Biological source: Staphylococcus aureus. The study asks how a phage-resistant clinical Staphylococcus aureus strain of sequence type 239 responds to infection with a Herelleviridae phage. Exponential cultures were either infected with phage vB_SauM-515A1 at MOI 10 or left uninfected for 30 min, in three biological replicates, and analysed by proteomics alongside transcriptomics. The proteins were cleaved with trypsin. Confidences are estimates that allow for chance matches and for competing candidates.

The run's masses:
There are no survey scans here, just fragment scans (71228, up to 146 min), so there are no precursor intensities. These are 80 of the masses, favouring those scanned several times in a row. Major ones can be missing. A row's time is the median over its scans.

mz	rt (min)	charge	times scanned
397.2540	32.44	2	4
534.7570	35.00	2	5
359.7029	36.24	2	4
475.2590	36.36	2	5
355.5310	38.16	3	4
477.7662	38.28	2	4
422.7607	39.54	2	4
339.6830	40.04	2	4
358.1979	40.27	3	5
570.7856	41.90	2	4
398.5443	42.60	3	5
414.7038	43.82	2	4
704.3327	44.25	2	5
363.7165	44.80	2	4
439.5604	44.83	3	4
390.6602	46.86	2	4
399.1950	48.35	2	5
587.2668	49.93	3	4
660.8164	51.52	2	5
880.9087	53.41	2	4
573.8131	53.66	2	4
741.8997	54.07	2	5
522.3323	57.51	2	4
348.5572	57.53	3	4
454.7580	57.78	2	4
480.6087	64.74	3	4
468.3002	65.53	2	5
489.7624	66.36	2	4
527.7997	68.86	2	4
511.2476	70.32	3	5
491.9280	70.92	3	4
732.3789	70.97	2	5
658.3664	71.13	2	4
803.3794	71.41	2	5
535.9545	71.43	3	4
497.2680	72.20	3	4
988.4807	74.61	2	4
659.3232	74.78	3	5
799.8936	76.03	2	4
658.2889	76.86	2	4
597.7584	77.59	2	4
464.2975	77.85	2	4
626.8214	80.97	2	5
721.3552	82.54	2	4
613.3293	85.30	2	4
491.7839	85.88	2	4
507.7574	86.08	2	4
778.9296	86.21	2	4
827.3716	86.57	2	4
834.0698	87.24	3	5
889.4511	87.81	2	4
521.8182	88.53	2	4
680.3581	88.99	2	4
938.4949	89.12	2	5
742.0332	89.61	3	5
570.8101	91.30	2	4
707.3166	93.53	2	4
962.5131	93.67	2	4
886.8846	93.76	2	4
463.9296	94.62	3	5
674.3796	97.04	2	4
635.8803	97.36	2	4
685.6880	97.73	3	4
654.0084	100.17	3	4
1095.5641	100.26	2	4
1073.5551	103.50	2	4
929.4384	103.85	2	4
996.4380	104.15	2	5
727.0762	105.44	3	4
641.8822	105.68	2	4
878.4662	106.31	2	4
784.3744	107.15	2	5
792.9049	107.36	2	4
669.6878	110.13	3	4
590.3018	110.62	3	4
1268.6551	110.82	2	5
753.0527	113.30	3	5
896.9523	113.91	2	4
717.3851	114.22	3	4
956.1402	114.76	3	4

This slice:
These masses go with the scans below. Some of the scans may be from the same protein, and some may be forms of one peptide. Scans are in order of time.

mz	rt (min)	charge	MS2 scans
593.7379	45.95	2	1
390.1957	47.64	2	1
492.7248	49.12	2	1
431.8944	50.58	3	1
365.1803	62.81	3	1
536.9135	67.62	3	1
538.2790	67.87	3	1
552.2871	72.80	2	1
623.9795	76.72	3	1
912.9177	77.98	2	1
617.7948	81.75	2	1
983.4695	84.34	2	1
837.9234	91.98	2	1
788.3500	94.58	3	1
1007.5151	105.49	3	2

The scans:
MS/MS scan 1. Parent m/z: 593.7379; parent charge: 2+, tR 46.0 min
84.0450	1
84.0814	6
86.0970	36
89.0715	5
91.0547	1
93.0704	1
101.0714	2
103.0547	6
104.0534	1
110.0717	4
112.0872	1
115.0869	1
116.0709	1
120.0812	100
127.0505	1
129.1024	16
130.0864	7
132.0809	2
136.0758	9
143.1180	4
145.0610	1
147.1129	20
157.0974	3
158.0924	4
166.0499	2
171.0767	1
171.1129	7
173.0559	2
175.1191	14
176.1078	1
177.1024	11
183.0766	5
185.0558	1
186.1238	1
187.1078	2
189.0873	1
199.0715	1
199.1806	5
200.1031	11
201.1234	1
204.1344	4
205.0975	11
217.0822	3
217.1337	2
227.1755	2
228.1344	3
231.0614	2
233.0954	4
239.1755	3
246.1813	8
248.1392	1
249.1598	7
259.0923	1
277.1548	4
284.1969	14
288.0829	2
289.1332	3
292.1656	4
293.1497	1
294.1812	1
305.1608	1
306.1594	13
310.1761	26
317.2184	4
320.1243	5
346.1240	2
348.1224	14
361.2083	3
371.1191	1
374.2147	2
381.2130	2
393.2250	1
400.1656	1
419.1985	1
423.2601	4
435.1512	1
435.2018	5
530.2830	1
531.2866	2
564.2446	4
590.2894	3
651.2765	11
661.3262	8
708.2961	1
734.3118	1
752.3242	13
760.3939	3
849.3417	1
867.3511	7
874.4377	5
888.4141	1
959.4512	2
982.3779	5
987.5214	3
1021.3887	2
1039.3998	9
Sequence: FGDDTSEEMR [high]
Marked peaks: 84.05 (Imm-E-H2O) | 104.05 (Imm-M) | 112.09 (Imm-R-NH3) | 120.08 (Imm-F) | 145.06 (internal GD-CO) | 158.09 (y(1)-NH3) | 171.08 (internal TS-H2O) | 173.06 (internal GD) | 175.12 (y(1)) | 177.10 (a(2)) | 189.09 (internal TS) | 199.07 (internal DT-H2O) | 205.10 (b(2)) | 217.08 (internal DT) | 231.06 (internal DD) | 259.09 (internal EE) | 288.08 (internal GDD) | 289.13 (y(2)-NH3) | 306.16 (y(2)) | 320.12 (b(3)) | 346.12 (internal SEE) | 435.15 (b(4)) | 435.20 (y(3)) | 564.24 (y(4)) | 651.28 (y(5)) | 734.31 (y(6)-H2O) | 752.32 (y(6)) | 849.34 (y(7)-H2O) | 867.35 (y(7)) | 982.38 (y(8)) | 1021.39 (y(9)-H2O) | 1039.40 (y(9))

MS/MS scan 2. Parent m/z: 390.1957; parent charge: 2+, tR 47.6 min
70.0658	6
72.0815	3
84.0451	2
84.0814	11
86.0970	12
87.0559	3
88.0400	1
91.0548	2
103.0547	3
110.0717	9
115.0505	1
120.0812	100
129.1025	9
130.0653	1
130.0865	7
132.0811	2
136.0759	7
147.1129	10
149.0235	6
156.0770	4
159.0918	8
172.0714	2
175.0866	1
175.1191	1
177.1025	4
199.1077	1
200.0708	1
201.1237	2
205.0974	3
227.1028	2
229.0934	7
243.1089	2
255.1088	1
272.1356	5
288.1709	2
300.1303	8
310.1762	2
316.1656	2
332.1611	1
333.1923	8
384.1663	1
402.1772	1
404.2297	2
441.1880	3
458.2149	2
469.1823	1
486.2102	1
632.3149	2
Sequence: FGGNAWK [high]
Marked peaks: 84.08 (Imm-K-NH3) | 87.06 (Imm-N) | 115.05 (internal GG) | 120.08 (Imm-F) | 129.10 (y(1)-H2O) | 130.09 (y(1)-NH3) | 147.11 (y(1)) | 159.09 (Imm-W) | 172.07 (internal GN) | 177.10 (a(2)) | 205.10 (b(2)) | 229.09 (internal GGN) | 243.11 (internal GNA) | 300.13 (internal GGNA) | 316.17 (y(2)-NH3) | 333.19 (y(2)) | 404.23 (y(3)) | 632.31 (y(6))

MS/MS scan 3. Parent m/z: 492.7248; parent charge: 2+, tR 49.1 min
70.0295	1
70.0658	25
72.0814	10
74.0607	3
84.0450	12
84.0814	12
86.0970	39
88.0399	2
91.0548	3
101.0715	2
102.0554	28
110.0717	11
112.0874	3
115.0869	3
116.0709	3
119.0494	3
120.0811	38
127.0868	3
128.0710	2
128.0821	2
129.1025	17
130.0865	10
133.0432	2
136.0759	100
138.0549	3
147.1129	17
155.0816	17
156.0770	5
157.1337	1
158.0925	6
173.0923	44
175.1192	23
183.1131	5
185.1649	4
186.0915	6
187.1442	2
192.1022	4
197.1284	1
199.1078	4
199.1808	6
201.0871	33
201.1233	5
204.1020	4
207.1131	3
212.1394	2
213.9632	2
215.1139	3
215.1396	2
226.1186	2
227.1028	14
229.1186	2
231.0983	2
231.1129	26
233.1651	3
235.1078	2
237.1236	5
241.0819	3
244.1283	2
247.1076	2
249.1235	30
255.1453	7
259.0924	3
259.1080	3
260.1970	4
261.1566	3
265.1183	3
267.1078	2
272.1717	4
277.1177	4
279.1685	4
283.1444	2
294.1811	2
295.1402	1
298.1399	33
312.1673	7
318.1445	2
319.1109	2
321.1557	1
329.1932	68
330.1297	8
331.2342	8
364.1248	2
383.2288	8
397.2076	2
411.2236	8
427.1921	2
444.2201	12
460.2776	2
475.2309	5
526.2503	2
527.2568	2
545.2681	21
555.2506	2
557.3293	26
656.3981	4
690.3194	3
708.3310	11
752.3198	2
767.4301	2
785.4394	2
Sequence: EFYTDGPR [high]
Marked peaks: 70.07 (Imm-P) | 74.06 (Imm-T) | 84.05 (Imm-E-H2O) | 88.04 (Imm-D) | 102.06 (a(1)) | 112.09 (Imm-R-NH3) | 120.08 (Imm-F) | 127.09 (internal GP-CO) | 136.08 (Imm-Y) | 155.08 (internal GP) | 158.09 (y(1)-NH3) | 175.12 (y(1)) | 237.12 (internal YT-CO) | 247.11 (internal YT-H2O) | 249.12 (a(2)) | 255.15 (y(2)-NH3) | 259.11 (b(2)-H2O) | 265.12 (internal YT) | 272.17 (y(2)) | 277.12 (b(2)) | 312.17 (y(3)-NH3) | 329.19 (y(3)) | 427.19 (y(4)-NH3) | 444.22 (y(4)) | 527.26 (y(5)-H2O) | 545.27 (y(5)) | 690.32 (y(6)-H2O) | 708.33 (y(6))

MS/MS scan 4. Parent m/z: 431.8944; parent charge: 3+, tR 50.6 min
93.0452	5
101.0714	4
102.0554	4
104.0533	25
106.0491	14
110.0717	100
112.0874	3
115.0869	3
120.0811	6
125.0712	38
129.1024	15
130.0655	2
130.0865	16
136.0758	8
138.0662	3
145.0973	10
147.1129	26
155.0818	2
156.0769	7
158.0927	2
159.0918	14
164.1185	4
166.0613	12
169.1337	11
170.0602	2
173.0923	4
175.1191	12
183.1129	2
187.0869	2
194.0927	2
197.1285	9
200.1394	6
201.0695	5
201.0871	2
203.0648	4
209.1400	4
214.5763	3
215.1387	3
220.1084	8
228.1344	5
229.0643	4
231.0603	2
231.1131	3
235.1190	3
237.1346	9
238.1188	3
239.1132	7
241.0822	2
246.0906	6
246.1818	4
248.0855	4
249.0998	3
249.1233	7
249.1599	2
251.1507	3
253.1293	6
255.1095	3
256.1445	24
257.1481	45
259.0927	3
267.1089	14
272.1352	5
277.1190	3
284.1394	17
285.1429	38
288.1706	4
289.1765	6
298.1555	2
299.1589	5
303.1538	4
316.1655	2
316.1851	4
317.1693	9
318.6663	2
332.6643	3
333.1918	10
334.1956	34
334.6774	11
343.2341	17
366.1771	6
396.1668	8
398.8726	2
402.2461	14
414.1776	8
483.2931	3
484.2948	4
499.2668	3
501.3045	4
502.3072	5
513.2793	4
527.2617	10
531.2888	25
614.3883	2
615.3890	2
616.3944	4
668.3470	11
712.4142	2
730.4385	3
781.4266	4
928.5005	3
Sequence: VHEFLHELNR [high]
Marked peaks: 102.06 (Imm-E) | 110.07 (Imm-H) | 112.09 (Imm-R-NH3) | 120.08 (Imm-F) | 158.09 (y(1)-NH3) | 175.12 (y(1)) | 209.14 (a(2)) | 237.13 (b(2)) | 272.14 (y(2)-NH3) | 334.68 (y(5)++) | 366.18 (b(3)) | 396.17 (internal HEF-H2O) | 398.87 (y(9)+++) | 402.25 (y(3)) | 414.18 (internal HEF) | 513.28 (y(4)-H2O) | 527.26 (internal HEFL) | 531.29 (y(4)) | 668.35 (y(5)) | 781.43 (y(6)) | 928.50 (y(7))

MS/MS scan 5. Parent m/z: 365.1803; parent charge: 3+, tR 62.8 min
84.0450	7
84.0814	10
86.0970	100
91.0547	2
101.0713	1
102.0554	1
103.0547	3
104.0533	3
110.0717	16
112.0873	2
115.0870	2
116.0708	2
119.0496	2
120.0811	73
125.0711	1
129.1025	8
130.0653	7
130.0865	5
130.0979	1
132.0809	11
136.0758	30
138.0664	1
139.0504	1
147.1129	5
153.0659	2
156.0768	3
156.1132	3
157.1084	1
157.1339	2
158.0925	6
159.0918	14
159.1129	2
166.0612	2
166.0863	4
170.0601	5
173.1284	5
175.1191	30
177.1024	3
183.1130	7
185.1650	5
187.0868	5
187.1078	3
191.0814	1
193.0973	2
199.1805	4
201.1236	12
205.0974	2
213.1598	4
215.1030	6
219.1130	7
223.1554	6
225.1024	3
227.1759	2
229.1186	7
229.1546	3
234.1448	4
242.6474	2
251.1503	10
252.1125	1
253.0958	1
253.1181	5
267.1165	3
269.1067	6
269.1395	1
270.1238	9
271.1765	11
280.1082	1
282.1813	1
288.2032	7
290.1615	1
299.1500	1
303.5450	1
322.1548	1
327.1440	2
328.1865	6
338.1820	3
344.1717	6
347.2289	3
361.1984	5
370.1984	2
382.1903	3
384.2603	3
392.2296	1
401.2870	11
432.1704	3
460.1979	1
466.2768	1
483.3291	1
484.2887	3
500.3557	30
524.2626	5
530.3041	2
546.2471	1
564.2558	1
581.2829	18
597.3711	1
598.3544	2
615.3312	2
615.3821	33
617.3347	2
Sequence: unidentified

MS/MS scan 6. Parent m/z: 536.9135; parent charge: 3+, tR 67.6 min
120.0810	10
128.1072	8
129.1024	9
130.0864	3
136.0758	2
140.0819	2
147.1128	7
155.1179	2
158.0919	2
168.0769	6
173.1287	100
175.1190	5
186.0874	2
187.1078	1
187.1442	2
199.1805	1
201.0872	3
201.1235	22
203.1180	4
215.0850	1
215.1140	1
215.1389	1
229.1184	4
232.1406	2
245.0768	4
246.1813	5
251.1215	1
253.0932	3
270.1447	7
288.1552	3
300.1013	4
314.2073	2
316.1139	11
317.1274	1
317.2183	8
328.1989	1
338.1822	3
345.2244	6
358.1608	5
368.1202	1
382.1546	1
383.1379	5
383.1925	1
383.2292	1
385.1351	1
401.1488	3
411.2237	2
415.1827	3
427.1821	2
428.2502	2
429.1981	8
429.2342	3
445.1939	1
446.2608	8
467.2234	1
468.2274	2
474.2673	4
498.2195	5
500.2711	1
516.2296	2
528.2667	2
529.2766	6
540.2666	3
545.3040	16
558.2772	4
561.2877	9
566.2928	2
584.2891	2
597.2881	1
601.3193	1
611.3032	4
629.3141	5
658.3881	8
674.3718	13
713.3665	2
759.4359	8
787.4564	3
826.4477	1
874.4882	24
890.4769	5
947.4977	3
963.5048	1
Sequence: FMDHDHLFVYER [fairly high]
Marked peaks: 120.08 (Imm-F) | 136.08 (Imm-Y) | 158.09 (y(1)-NH3) | 175.12 (y(1)) | 251.12 (a(2)) | 383.14 (b(6)-H2O++) | 467.22 (y(3)) | 566.29 (y(4)) | 713.37 (y(5)) | 826.45 (y(6)) | 963.50 (y(7))

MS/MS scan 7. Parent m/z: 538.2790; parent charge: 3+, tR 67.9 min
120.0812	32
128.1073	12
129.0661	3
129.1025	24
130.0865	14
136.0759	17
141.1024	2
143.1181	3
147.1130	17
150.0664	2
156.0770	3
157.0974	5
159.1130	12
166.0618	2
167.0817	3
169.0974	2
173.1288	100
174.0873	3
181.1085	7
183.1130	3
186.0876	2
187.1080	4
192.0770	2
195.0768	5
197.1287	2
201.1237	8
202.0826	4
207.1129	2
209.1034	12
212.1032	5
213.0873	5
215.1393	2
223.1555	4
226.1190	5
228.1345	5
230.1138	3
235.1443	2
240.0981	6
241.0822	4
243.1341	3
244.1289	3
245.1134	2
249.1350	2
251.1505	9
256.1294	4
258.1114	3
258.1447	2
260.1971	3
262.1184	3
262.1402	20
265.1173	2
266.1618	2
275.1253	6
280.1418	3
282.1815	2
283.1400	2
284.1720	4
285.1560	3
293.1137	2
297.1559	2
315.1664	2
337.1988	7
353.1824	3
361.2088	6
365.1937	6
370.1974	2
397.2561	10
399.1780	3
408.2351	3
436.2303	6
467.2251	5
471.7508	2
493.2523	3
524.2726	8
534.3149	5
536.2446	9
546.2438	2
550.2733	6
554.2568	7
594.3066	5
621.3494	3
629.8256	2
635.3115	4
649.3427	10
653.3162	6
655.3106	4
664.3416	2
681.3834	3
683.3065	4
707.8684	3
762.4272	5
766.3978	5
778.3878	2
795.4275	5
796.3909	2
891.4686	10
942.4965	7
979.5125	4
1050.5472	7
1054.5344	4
Sequence: QELNSVFNFHHLK [high]
Marked peaks: 120.08 (Imm-F) | 129.10 (y(1)-H2O) | 130.09 (y(1)-NH3) | 147.11 (y(1)) | 230.11 (a(2)) | 240.10 (b(2)-H2O) | 241.08 (b(2)-NH3) | 258.11 (b(2)) | 260.20 (y(2)) | 297.16 (internal LNS-H2O) | 315.17 (internal LNS) | 353.18 (b(3)-H2O) | 397.26 (y(3)) | 399.18 (internal NFH) | 467.23 (b(4)-H2O) | 471.75 (y(7)++) | 534.31 (y(4)) | 546.24 (internal FNFH) | 554.26 (b(5)-H2O) | 681.38 (y(5)) | 795.43 (y(6)) | 942.50 (y(7))
Likely interfering peptide: SIGVAHANVIEYVDK, 3+, precursor 538.95. Ions: 201.12 (b(2)) | 258.14 (b(3)) | 262.14 (y(2)) | 361.21 (y(3)) | 524.27 (y(4)) | 653.32 (y(5)) | 766.40 (y(6)) | 979.51 (y(8)) | 1050.55 (y(9))

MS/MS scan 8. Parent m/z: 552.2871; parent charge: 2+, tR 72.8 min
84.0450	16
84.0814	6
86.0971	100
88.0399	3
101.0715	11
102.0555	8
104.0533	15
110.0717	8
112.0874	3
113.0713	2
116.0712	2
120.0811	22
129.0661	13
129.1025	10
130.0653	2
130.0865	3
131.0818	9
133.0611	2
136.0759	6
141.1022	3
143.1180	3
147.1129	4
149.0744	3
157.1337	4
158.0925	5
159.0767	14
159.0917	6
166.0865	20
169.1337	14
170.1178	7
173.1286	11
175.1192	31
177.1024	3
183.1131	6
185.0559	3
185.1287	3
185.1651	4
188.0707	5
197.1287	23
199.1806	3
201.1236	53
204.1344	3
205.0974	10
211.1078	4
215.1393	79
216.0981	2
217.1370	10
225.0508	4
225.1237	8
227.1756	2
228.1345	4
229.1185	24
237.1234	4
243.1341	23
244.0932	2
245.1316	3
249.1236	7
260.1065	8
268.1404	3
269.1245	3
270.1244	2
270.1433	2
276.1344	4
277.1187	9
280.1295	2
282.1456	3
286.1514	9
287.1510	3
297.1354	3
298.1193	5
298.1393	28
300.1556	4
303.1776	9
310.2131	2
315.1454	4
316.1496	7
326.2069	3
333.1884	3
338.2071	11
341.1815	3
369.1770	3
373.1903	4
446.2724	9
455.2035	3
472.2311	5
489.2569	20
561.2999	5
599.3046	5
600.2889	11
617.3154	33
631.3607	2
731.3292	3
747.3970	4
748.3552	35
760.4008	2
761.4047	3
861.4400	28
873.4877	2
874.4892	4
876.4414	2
Sequence: EILMQWQR [high]
Marked peaks: 84.05 (Imm-E-H2O) | 86.10 (Imm-L/I) | 101.07 (Imm-Q) | 102.06 (a(1)) | 104.05 (Imm-M) | 112.09 (Imm-R-NH3) | 158.09 (y(1)-NH3) | 159.09 (Imm-W) | 175.12 (y(1)) | 199.18 (internal IL-CO) | 215.14 (a(2)) | 217.14 (internal LM-CO) | 225.12 (b(2)-H2O) | 227.18 (internal IL) | 243.13 (b(2)) | 245.13 (internal LM) | 260.11 (internal MQ) | 286.15 (y(2)-NH3) | 287.15 (internal QW-CO) | 303.18 (y(2)) | 315.15 (internal QW) | 338.21 (b(3)-H2O) | 373.19 (internal LMQ) | 472.23 (y(3)-NH3) | 489.26 (y(3)) | 599.30 (y(4)-H2O) | 600.29 (y(4)-NH3) | 617.32 (y(4)) | 731.33 (y(5)-NH3) | 748.36 (y(5)) | 861.44 (y(6))

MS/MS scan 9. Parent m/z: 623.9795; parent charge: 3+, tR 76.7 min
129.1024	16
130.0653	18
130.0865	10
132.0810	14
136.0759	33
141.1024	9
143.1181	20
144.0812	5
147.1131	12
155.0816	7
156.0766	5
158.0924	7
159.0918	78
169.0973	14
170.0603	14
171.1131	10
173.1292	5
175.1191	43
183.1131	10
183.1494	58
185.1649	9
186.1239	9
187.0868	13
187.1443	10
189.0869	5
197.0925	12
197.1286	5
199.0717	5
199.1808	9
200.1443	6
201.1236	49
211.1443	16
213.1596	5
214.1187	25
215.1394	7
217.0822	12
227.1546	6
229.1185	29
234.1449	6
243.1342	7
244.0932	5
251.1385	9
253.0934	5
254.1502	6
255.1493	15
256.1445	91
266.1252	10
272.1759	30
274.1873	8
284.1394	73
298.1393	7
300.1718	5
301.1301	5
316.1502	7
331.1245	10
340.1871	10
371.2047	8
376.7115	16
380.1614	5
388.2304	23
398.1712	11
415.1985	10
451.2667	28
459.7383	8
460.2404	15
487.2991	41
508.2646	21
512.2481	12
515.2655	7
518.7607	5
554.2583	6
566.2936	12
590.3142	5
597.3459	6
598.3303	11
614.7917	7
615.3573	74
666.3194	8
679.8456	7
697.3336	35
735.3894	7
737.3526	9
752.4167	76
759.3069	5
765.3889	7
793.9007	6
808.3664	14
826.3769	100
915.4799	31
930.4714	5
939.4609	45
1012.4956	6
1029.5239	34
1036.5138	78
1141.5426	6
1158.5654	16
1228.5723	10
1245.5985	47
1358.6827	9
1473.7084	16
Sequence: PWIDISENYHQVNVR [high]
Marked peaks: 136.08 (Imm-Y) | 158.09 (y(1)-NH3) | 159.09 (Imm-W) | 173.13 (internal IS-CO) | 175.12 (y(1)) | 183.11 (internal IS-H2O) | 186.12 (internal VN-CO) | 189.09 (internal SE-CO) | 199.07 (internal SE-H2O) | 201.12 (internal IS) | 214.12 (internal VN) | 217.08 (internal SE) | 229.12 (internal ID) | 244.09 (internal EN) | 256.14 (a(2)) | 266.13 (internal HQ) | 272.18 (internal WI-CO) | 274.19 (y(2)) | 284.14 (b(2)) | 298.14 (internal DIS-H2O) | 300.17 (internal WI) | 301.13 (internal YH) | 316.15 (internal DIS) | 331.12 (internal SEN) | 371.20 (y(3)-NH3) | 376.71 (y(6)++) | 388.23 (y(3)) | 415.20 (internal WID) | 487.30 (y(4)) | 512.25 (b(4)) | 515.27 (y(8)++) | 598.33 (y(5)-NH3) | 614.79 (y(10)-NH3++) | 615.36 (y(5)) | 679.85 (y(11)++) | 735.39 (y(6)-NH3) | 737.35 (y(12)++) | 752.42 (y(6)) | 793.90 (y(13)++) | 915.48 (y(7)) | 1012.50 (y(8)-NH3) | 1029.52 (y(8)) | 1141.54 (y(9)-NH3) | 1158.57 (y(9)) | 1228.57 (y(10)-NH3) | 1245.60 (y(10)) | 1358.68 (y(11)) | 1473.71 (y(12))

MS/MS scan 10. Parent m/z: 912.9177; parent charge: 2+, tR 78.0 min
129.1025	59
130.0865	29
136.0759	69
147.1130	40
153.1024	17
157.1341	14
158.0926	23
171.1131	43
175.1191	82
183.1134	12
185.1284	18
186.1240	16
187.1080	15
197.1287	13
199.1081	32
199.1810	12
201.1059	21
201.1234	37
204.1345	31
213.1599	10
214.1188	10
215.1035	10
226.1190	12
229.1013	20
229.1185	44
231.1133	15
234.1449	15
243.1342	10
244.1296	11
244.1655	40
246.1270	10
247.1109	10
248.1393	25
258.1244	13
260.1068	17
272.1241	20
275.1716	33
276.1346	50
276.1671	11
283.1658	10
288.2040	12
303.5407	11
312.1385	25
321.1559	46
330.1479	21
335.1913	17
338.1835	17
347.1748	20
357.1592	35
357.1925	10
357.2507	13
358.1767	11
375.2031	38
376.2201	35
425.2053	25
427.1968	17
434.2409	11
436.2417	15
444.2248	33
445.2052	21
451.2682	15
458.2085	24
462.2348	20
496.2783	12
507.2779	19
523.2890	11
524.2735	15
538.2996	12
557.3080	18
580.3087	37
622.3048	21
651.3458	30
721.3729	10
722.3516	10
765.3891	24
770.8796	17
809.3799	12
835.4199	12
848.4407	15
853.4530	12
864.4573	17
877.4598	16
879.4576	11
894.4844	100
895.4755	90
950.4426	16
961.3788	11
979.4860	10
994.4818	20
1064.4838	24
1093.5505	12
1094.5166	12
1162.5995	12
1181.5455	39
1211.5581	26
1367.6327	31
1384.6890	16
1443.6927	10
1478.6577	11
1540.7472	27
Sequence: TPMQWSDDVNAGFTAGK [high]
Marked peaks: 129.10 (y(1)-H2O) | 130.09 (y(1)-NH3) | 147.11 (y(1)) | 171.11 (a(2)) | 186.12 (y(2)-H2O) | 187.11 (y(2)-NH3) | 199.11 (b(2)) | 204.13 (y(2)) | 275.17 (y(3)) | 276.13 (internal AGF) | 312.14 (b(3)-H2O) | 330.15 (b(3)) | 357.16 (internal PMQ) | 376.22 (y(4)) | 458.21 (b(4)) | 523.29 (y(5)) | 580.31 (y(6)) | 651.35 (y(7)) | 765.39 (y(8)) | 864.46 (y(9)) | 961.38 (b(8)) | 979.49 (y(10)) | 1094.52 (y(11)) | 1181.55 (y(12)) | 1367.63 (y(13)) | 1478.66 (y(14)-NH3)

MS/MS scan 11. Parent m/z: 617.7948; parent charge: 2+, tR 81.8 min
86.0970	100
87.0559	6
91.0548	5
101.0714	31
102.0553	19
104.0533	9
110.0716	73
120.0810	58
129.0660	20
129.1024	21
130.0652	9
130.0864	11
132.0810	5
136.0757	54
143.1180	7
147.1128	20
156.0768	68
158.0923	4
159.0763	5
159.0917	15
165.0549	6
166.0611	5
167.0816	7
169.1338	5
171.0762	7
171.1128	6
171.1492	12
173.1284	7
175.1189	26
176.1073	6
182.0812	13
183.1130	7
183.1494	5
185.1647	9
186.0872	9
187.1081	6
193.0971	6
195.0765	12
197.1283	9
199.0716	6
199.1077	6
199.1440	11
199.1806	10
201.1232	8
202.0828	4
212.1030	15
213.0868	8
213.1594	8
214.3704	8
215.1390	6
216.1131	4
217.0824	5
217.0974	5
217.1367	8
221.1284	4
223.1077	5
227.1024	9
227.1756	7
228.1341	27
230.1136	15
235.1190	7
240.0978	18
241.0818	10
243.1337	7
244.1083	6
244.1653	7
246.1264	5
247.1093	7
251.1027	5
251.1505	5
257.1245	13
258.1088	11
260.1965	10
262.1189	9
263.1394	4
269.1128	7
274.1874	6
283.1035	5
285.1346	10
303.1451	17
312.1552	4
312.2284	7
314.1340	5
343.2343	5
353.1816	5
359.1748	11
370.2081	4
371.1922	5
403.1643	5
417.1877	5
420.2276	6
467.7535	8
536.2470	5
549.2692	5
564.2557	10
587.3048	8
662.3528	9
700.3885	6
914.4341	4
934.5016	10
Against scan 7, the neutral mass is about 378.24 Da lighter. The peaks in common include scan 7's b(2). Moved by the same mass: scan 7's y(4) to 156.08 (y(1) here), y(5) to 303.15 (y(2) here), y(6) to 417.19 (y(3) here), y(7) to 564.26 (y(4) here).
Sequence: QELNSVFNFH [high]
Marked peaks: 86.10 (Imm-L/I) | 87.06 (Imm-N) | 101.07 (a(1)) | 102.06 (Imm-E) | 110.07 (Imm-H) | 120.08 (Imm-F) | 156.08 (y(1)) | 230.11 (a(2)) | 240.10 (b(2)-H2O) | 241.08 (b(2)-NH3) | 258.11 (b(2)) | 285.13 (y(2)-H2O) | 303.15 (y(2)) | 353.18 (b(3)-H2O) | 371.19 (b(3)) | 417.19 (y(3)) | 564.26 (y(4)) | 914.43 (b(8)-H2O)

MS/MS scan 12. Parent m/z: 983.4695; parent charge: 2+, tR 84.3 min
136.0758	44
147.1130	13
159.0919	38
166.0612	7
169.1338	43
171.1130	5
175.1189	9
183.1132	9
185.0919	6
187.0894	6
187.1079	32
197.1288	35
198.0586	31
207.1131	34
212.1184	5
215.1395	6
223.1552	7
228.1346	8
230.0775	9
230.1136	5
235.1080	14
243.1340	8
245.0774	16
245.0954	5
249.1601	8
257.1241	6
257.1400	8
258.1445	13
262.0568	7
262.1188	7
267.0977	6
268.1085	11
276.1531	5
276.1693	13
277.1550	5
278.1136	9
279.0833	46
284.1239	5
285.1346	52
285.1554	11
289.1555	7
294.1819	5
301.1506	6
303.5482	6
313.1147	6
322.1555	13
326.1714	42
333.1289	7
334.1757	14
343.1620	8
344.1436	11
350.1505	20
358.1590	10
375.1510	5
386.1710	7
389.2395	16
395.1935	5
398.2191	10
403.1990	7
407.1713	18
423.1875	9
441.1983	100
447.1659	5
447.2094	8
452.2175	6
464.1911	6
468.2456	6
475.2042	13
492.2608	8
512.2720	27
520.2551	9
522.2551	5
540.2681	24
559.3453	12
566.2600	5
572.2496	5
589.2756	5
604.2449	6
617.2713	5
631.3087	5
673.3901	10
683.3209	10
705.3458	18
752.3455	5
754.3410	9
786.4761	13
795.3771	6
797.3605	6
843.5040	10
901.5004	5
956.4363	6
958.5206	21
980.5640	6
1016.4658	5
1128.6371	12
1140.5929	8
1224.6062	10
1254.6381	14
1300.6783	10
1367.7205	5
Sequence: SFNDTTGN[+0.9840]GIGDINGIIEK [fairly high]
Marked peaks: 147.11 (y(1)) | 207.11 (a(2)) | 235.11 (b(2)) | 258.14 (y(2)-H2O) | 276.15 (y(2)) | 389.24 (y(3)) | 559.35 (y(5)) | 673.39 (y(6)) | 786.48 (y(7)) | 901.50 (y(8)) | 958.52 (y(9)) | 1128.64 (y(11)) | 1300.68 (y(13))

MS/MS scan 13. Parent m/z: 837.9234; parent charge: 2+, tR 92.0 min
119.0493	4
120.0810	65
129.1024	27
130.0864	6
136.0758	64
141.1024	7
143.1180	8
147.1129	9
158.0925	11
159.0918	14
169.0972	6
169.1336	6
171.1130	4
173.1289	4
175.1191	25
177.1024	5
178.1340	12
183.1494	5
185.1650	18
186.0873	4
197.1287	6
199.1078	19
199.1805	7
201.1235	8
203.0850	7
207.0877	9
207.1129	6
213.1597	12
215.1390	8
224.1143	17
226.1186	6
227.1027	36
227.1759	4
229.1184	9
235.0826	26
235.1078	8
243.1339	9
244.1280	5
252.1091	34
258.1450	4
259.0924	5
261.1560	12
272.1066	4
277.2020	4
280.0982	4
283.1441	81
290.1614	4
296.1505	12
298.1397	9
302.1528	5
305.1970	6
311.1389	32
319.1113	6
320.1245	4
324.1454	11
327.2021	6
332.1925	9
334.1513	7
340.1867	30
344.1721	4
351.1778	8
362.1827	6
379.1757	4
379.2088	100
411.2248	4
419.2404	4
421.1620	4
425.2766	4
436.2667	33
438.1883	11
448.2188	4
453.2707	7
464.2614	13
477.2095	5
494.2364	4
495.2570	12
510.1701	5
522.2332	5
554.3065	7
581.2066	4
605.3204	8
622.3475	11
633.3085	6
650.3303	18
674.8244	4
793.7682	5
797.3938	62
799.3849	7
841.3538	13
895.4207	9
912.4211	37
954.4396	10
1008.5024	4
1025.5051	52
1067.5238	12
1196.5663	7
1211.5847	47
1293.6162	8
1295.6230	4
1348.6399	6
Sequence: IVNHWIDFGVDGFR [high]
Marked peaks: 120.08 (Imm-F) | 158.09 (y(1)-NH3) | 159.09 (Imm-W) | 175.12 (y(1)) | 185.17 (a(2)) | 213.16 (b(2)) | 320.12 (internal DFG) | 327.20 (b(3)) | 351.18 (internal VNH) | 362.18 (y(3)-NH3) | 379.21 (y(3)) | 436.27 (a(4)) | 438.19 (internal NHW) | 464.26 (b(4)) | 477.21 (y(4)-NH3) | 494.24 (y(4)) | 633.31 (b(5)-NH3) | 674.82 (y(11)++) | 797.39 (y(7)) | 912.42 (y(8)) | 1008.50 (b(8)-NH3) | 1211.58 (y(10)) | 1348.64 (y(11))

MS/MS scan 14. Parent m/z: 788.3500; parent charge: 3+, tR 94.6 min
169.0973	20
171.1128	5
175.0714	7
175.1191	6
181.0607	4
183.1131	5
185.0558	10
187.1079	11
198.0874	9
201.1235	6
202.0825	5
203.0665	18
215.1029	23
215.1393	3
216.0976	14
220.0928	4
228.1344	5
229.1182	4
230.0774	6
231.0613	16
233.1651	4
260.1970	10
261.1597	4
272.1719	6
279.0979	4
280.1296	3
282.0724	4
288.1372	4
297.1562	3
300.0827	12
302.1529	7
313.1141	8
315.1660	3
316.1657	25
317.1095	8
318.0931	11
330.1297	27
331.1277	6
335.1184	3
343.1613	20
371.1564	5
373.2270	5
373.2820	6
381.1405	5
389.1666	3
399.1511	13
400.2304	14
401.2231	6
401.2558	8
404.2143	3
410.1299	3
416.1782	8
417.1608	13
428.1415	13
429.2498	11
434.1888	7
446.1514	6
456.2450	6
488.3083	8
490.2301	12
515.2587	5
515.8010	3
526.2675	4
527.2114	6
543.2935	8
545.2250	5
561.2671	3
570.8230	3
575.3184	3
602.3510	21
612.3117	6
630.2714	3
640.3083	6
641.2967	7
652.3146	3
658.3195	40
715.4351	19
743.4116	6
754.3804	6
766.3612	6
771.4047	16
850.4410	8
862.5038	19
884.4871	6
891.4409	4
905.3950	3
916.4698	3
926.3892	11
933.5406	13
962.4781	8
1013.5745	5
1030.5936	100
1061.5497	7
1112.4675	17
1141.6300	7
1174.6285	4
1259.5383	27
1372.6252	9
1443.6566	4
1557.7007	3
Sequence: GIYDGGGWNAIFWC[+57.0215]NHDQPR [high]
Marked peaks: 171.11 (b(2)) | 175.12 (y(1)) | 272.17 (y(2)) | 316.17 (b(3)-H2O) | 400.23 (y(3)) | 515.26 (y(4)) | 630.27 (y(9)++) | 652.31 (y(5)) | 766.36 (y(6)) | 926.39 (y(7)) | 1112.47 (y(8)) | 1259.54 (y(9)) | 1372.63 (y(10)) | 1443.66 (y(11)) | 1557.70 (y(12))
Likely interfering peptide: VDDSQPAFINDILK, 2+, precursor 787.91. Ions: 215.10 (b(2)) | 260.20 (y(2)) | 330.13 (b(3)) | 373.28 (y(3)) | 417.16 (b(4)) | 488.31 (y(4)) | 602.35 (y(5)) | 715.44 (y(6)) | 862.50 (y(7)) | 933.54 (y(8)) | 1030.59 (y(9))

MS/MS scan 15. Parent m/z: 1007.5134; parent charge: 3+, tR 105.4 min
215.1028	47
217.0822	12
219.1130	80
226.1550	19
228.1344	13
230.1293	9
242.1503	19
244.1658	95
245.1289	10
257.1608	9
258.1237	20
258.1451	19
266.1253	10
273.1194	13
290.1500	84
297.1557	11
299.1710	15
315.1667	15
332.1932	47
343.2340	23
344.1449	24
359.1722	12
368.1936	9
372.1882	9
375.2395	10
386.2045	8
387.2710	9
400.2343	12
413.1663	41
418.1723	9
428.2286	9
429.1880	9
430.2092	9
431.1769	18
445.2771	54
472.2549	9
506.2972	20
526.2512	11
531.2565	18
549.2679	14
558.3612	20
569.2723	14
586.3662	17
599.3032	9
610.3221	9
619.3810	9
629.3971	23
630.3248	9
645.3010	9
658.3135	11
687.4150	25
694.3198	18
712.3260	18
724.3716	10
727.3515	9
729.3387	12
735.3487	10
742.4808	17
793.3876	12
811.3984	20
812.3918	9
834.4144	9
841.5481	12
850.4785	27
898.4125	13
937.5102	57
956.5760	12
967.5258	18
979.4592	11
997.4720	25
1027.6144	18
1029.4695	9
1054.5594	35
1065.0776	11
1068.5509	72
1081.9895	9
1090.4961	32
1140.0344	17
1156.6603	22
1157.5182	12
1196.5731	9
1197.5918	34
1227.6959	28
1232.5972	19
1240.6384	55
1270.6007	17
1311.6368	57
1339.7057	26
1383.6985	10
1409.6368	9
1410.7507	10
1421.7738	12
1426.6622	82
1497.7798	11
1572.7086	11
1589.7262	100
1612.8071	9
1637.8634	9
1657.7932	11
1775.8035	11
Sequence: DVESINAYHQLLSEGHAEADVLAILGQK [high]
Marked peaks: 215.10 (b(2)) | 257.16 (y(2)-H2O) | 258.15 (y(2)-NH3) | 266.13 (internal GHA) | 299.17 (internal INA) | 315.17 (y(3)-NH3) | 332.19 (y(3)) | 344.14 (b(3)) | 386.20 (internal SINA) | 413.17 (b(4)-H2O) | 429.19 (internal YHQ) | 431.18 (b(4)) | 445.28 (y(4)) | 526.25 (b(5)-H2O) | 558.36 (y(5)) | 629.40 (y(6)) | 727.35 (b(13)-NH3++) | 729.34 (b(7)) | 742.48 (y(7)) | 841.55 (y(8)) | 956.58 (y(9)) | 997.47 (b(18)++) | 1027.61 (y(10)) | 1029.47 (b(9)) | 1065.08 (y(20)++) | 1081.99 (b(20)-NH3++) | 1090.50 (b(20)++) | 1140.03 (b(21)++) | 1156.66 (y(11)) | 1157.52 (b(10)) | 1196.57 (b(22)++) | 1227.70 (y(12)) | 1270.60 (b(11)) | 1383.70 (b(12)) | 1421.77 (y(14)) | 1637.86 (y(16))
Likely interfering peptide: FAALNSAVWSGGSFIYVPK, 2+, precursor 1007.53. Ions: 219.11 (b(2)) | 244.17 (y(2)) | 290.15 (b(3)) | 343.23 (y(3)) | 506.30 (y(4)) | 619.38 (y(5)) | 967.53 (y(9)) | 1054.56 (y(10)) | 1240.64 (y(11)) | 1339.71 (y(12)) | 1410.75 (y(13)) | 1497.78 (y(14))

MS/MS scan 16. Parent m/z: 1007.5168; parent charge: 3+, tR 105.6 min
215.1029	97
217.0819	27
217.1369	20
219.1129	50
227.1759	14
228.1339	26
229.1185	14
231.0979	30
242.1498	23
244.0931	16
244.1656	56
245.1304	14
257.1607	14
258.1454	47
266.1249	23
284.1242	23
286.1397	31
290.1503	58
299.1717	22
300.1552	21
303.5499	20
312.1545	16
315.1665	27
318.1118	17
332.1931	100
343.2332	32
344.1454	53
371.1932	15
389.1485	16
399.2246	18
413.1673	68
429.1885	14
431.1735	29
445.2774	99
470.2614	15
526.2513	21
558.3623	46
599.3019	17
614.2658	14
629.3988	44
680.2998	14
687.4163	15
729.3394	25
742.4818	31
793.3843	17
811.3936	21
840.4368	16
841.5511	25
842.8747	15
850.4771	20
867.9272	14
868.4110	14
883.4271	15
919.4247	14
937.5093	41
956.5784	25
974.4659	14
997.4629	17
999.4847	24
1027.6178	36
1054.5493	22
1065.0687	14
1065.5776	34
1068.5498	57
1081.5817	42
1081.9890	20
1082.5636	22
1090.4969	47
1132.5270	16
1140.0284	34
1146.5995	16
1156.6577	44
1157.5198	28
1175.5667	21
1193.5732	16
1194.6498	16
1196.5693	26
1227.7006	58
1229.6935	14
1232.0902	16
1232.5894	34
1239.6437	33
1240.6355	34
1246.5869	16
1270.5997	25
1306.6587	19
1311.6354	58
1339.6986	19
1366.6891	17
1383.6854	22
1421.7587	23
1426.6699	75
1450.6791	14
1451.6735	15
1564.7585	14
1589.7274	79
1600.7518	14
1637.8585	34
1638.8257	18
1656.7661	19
Same precursor as scan 15 and at about the same time. Recurring here: scan 15's y(8), y(9), y(10), y(11), y(12), y(14), y(16) and y(20)++.
Sequence: DVESINAYHQLLSEGHAEADVLAILGQK [high]
Marked peaks: 215.10 (b(2)) | 217.08 (internal ES) | 227.18 (internal LL) | 228.13 (internal IN) | 229.12 (internal VE) | 242.15 (internal QL) | 257.16 (y(2)-H2O) | 258.15 (y(2)-NH3) | 266.12 (internal HQ) | 286.14 (internal ADV) | 299.17 (internal INA) | 315.17 (y(3)-NH3) | 332.19 (y(3)) | 344.15 (b(3)) | 399.22 (internal ADVL) | 413.17 (b(4)-H2O) | 429.19 (internal YHQ) | 431.17 (b(4)) | 445.28 (y(4)) | 526.25 (b(5)-H2O) | 558.36 (y(5)) | 629.40 (y(6)) | 729.34 (b(7)) | 742.48 (y(7)) | 841.55 (y(8)) | 956.58 (y(9)) | 997.46 (b(18)++) | 1027.62 (y(10)) | 1065.07 (y(20)++) | 1065.58 (y(20)++ iso1) | 1081.99 (b(20)-NH3++) | 1090.50 (b(20)++) | 1140.03 (b(21)++) | 1146.60 (y(21)++) | 1156.66 (y(11)) | 1157.52 (b(10)) | 1196.57 (b(22)++) | 1227.70 (y(12)) | 1232.09 (b(23)++) | 1232.59 (b(23)++ iso1) | 1270.60 (b(11)) | 1383.69 (b(12)) | 1421.76 (y(14)) | 1637.86 (y(16)) | 1656.77 (b(15))
Likely interfering peptide: FAALNSAVWSGGSFIYVPK, 2+, precursor 1007.53. Ions: 219.11 (b(2)) | 244.17 (y(2)) | 290.15 (b(3)) | 343.23 (y(3)) | 1054.55 (y(10)) | 1240.64 (y(11)) | 1339.70 (y(12))

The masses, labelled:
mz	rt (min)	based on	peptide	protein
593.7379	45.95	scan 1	FGDDTSEEMR	Alpha,alpha-phosphotrehalase (A0AA40MK91)
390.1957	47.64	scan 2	FGGNAWK	Alpha,alpha-phosphotrehalase (A0AA40MK91)
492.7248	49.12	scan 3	EFYTDGPR	Alpha,alpha-phosphotrehalase (A0AA40MK91)
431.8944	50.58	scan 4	VHEFLHELNR	Alpha,alpha-phosphotrehalase (A0AA40MK91)
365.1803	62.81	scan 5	unassigned	-
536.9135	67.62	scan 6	FMDHDHLFVYER	Alpha,alpha-phosphotrehalase (A0AA40MK91)
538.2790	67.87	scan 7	QELNSVFNFHHLK	Alpha,alpha-phosphotrehalase (A0AA40MK91)
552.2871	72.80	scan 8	EILMQWQR	Alpha,alpha-phosphotrehalase (A0AA40MK91)
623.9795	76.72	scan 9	PWIDISENYHQVNVR	Alpha,alpha-phosphotrehalase (A0AA40MK91)
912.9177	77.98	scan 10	TPMQWSDDVNAGFTAGK	Alpha,alpha-phosphotrehalase (A0AA40MK91)
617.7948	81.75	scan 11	QELNSVFNFH	Alpha,alpha-phosphotrehalase (A0AA40MK91)
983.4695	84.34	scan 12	SFNDTTGN[+0.9840]GIGDINGIIEK	Alpha,alpha-phosphotrehalase (A0AA40MK91)
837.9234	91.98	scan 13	IVNHWIDFGVDGFR	Alpha,alpha-phosphotrehalase (A0AA40MK91)
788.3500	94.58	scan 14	GIYDGGGWNAIFWC[+57.0215]NHDQPR	Alpha,alpha-phosphotrehalase (A0AA40MK91)
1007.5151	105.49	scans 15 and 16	DVESINAYHQLLSEGHAEADVLAILGQK	Alpha,alpha-phosphotrehalase (A0AA40MK91)

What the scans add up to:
- Scans 1, 2, 3, 4, 6, 7, 8, 9, 10, 11, 12, 13, 14, 15 and 16: 14 peptides of Alpha,alpha-phosphotrehalase (QU38_03490, A0AA40MK91). These scans cover residues 19-37, 144-150, 184-197, 218-235, 266-278, 299-326, 331-340, 381-408, 415-446 and 481-492 of its 546 residues.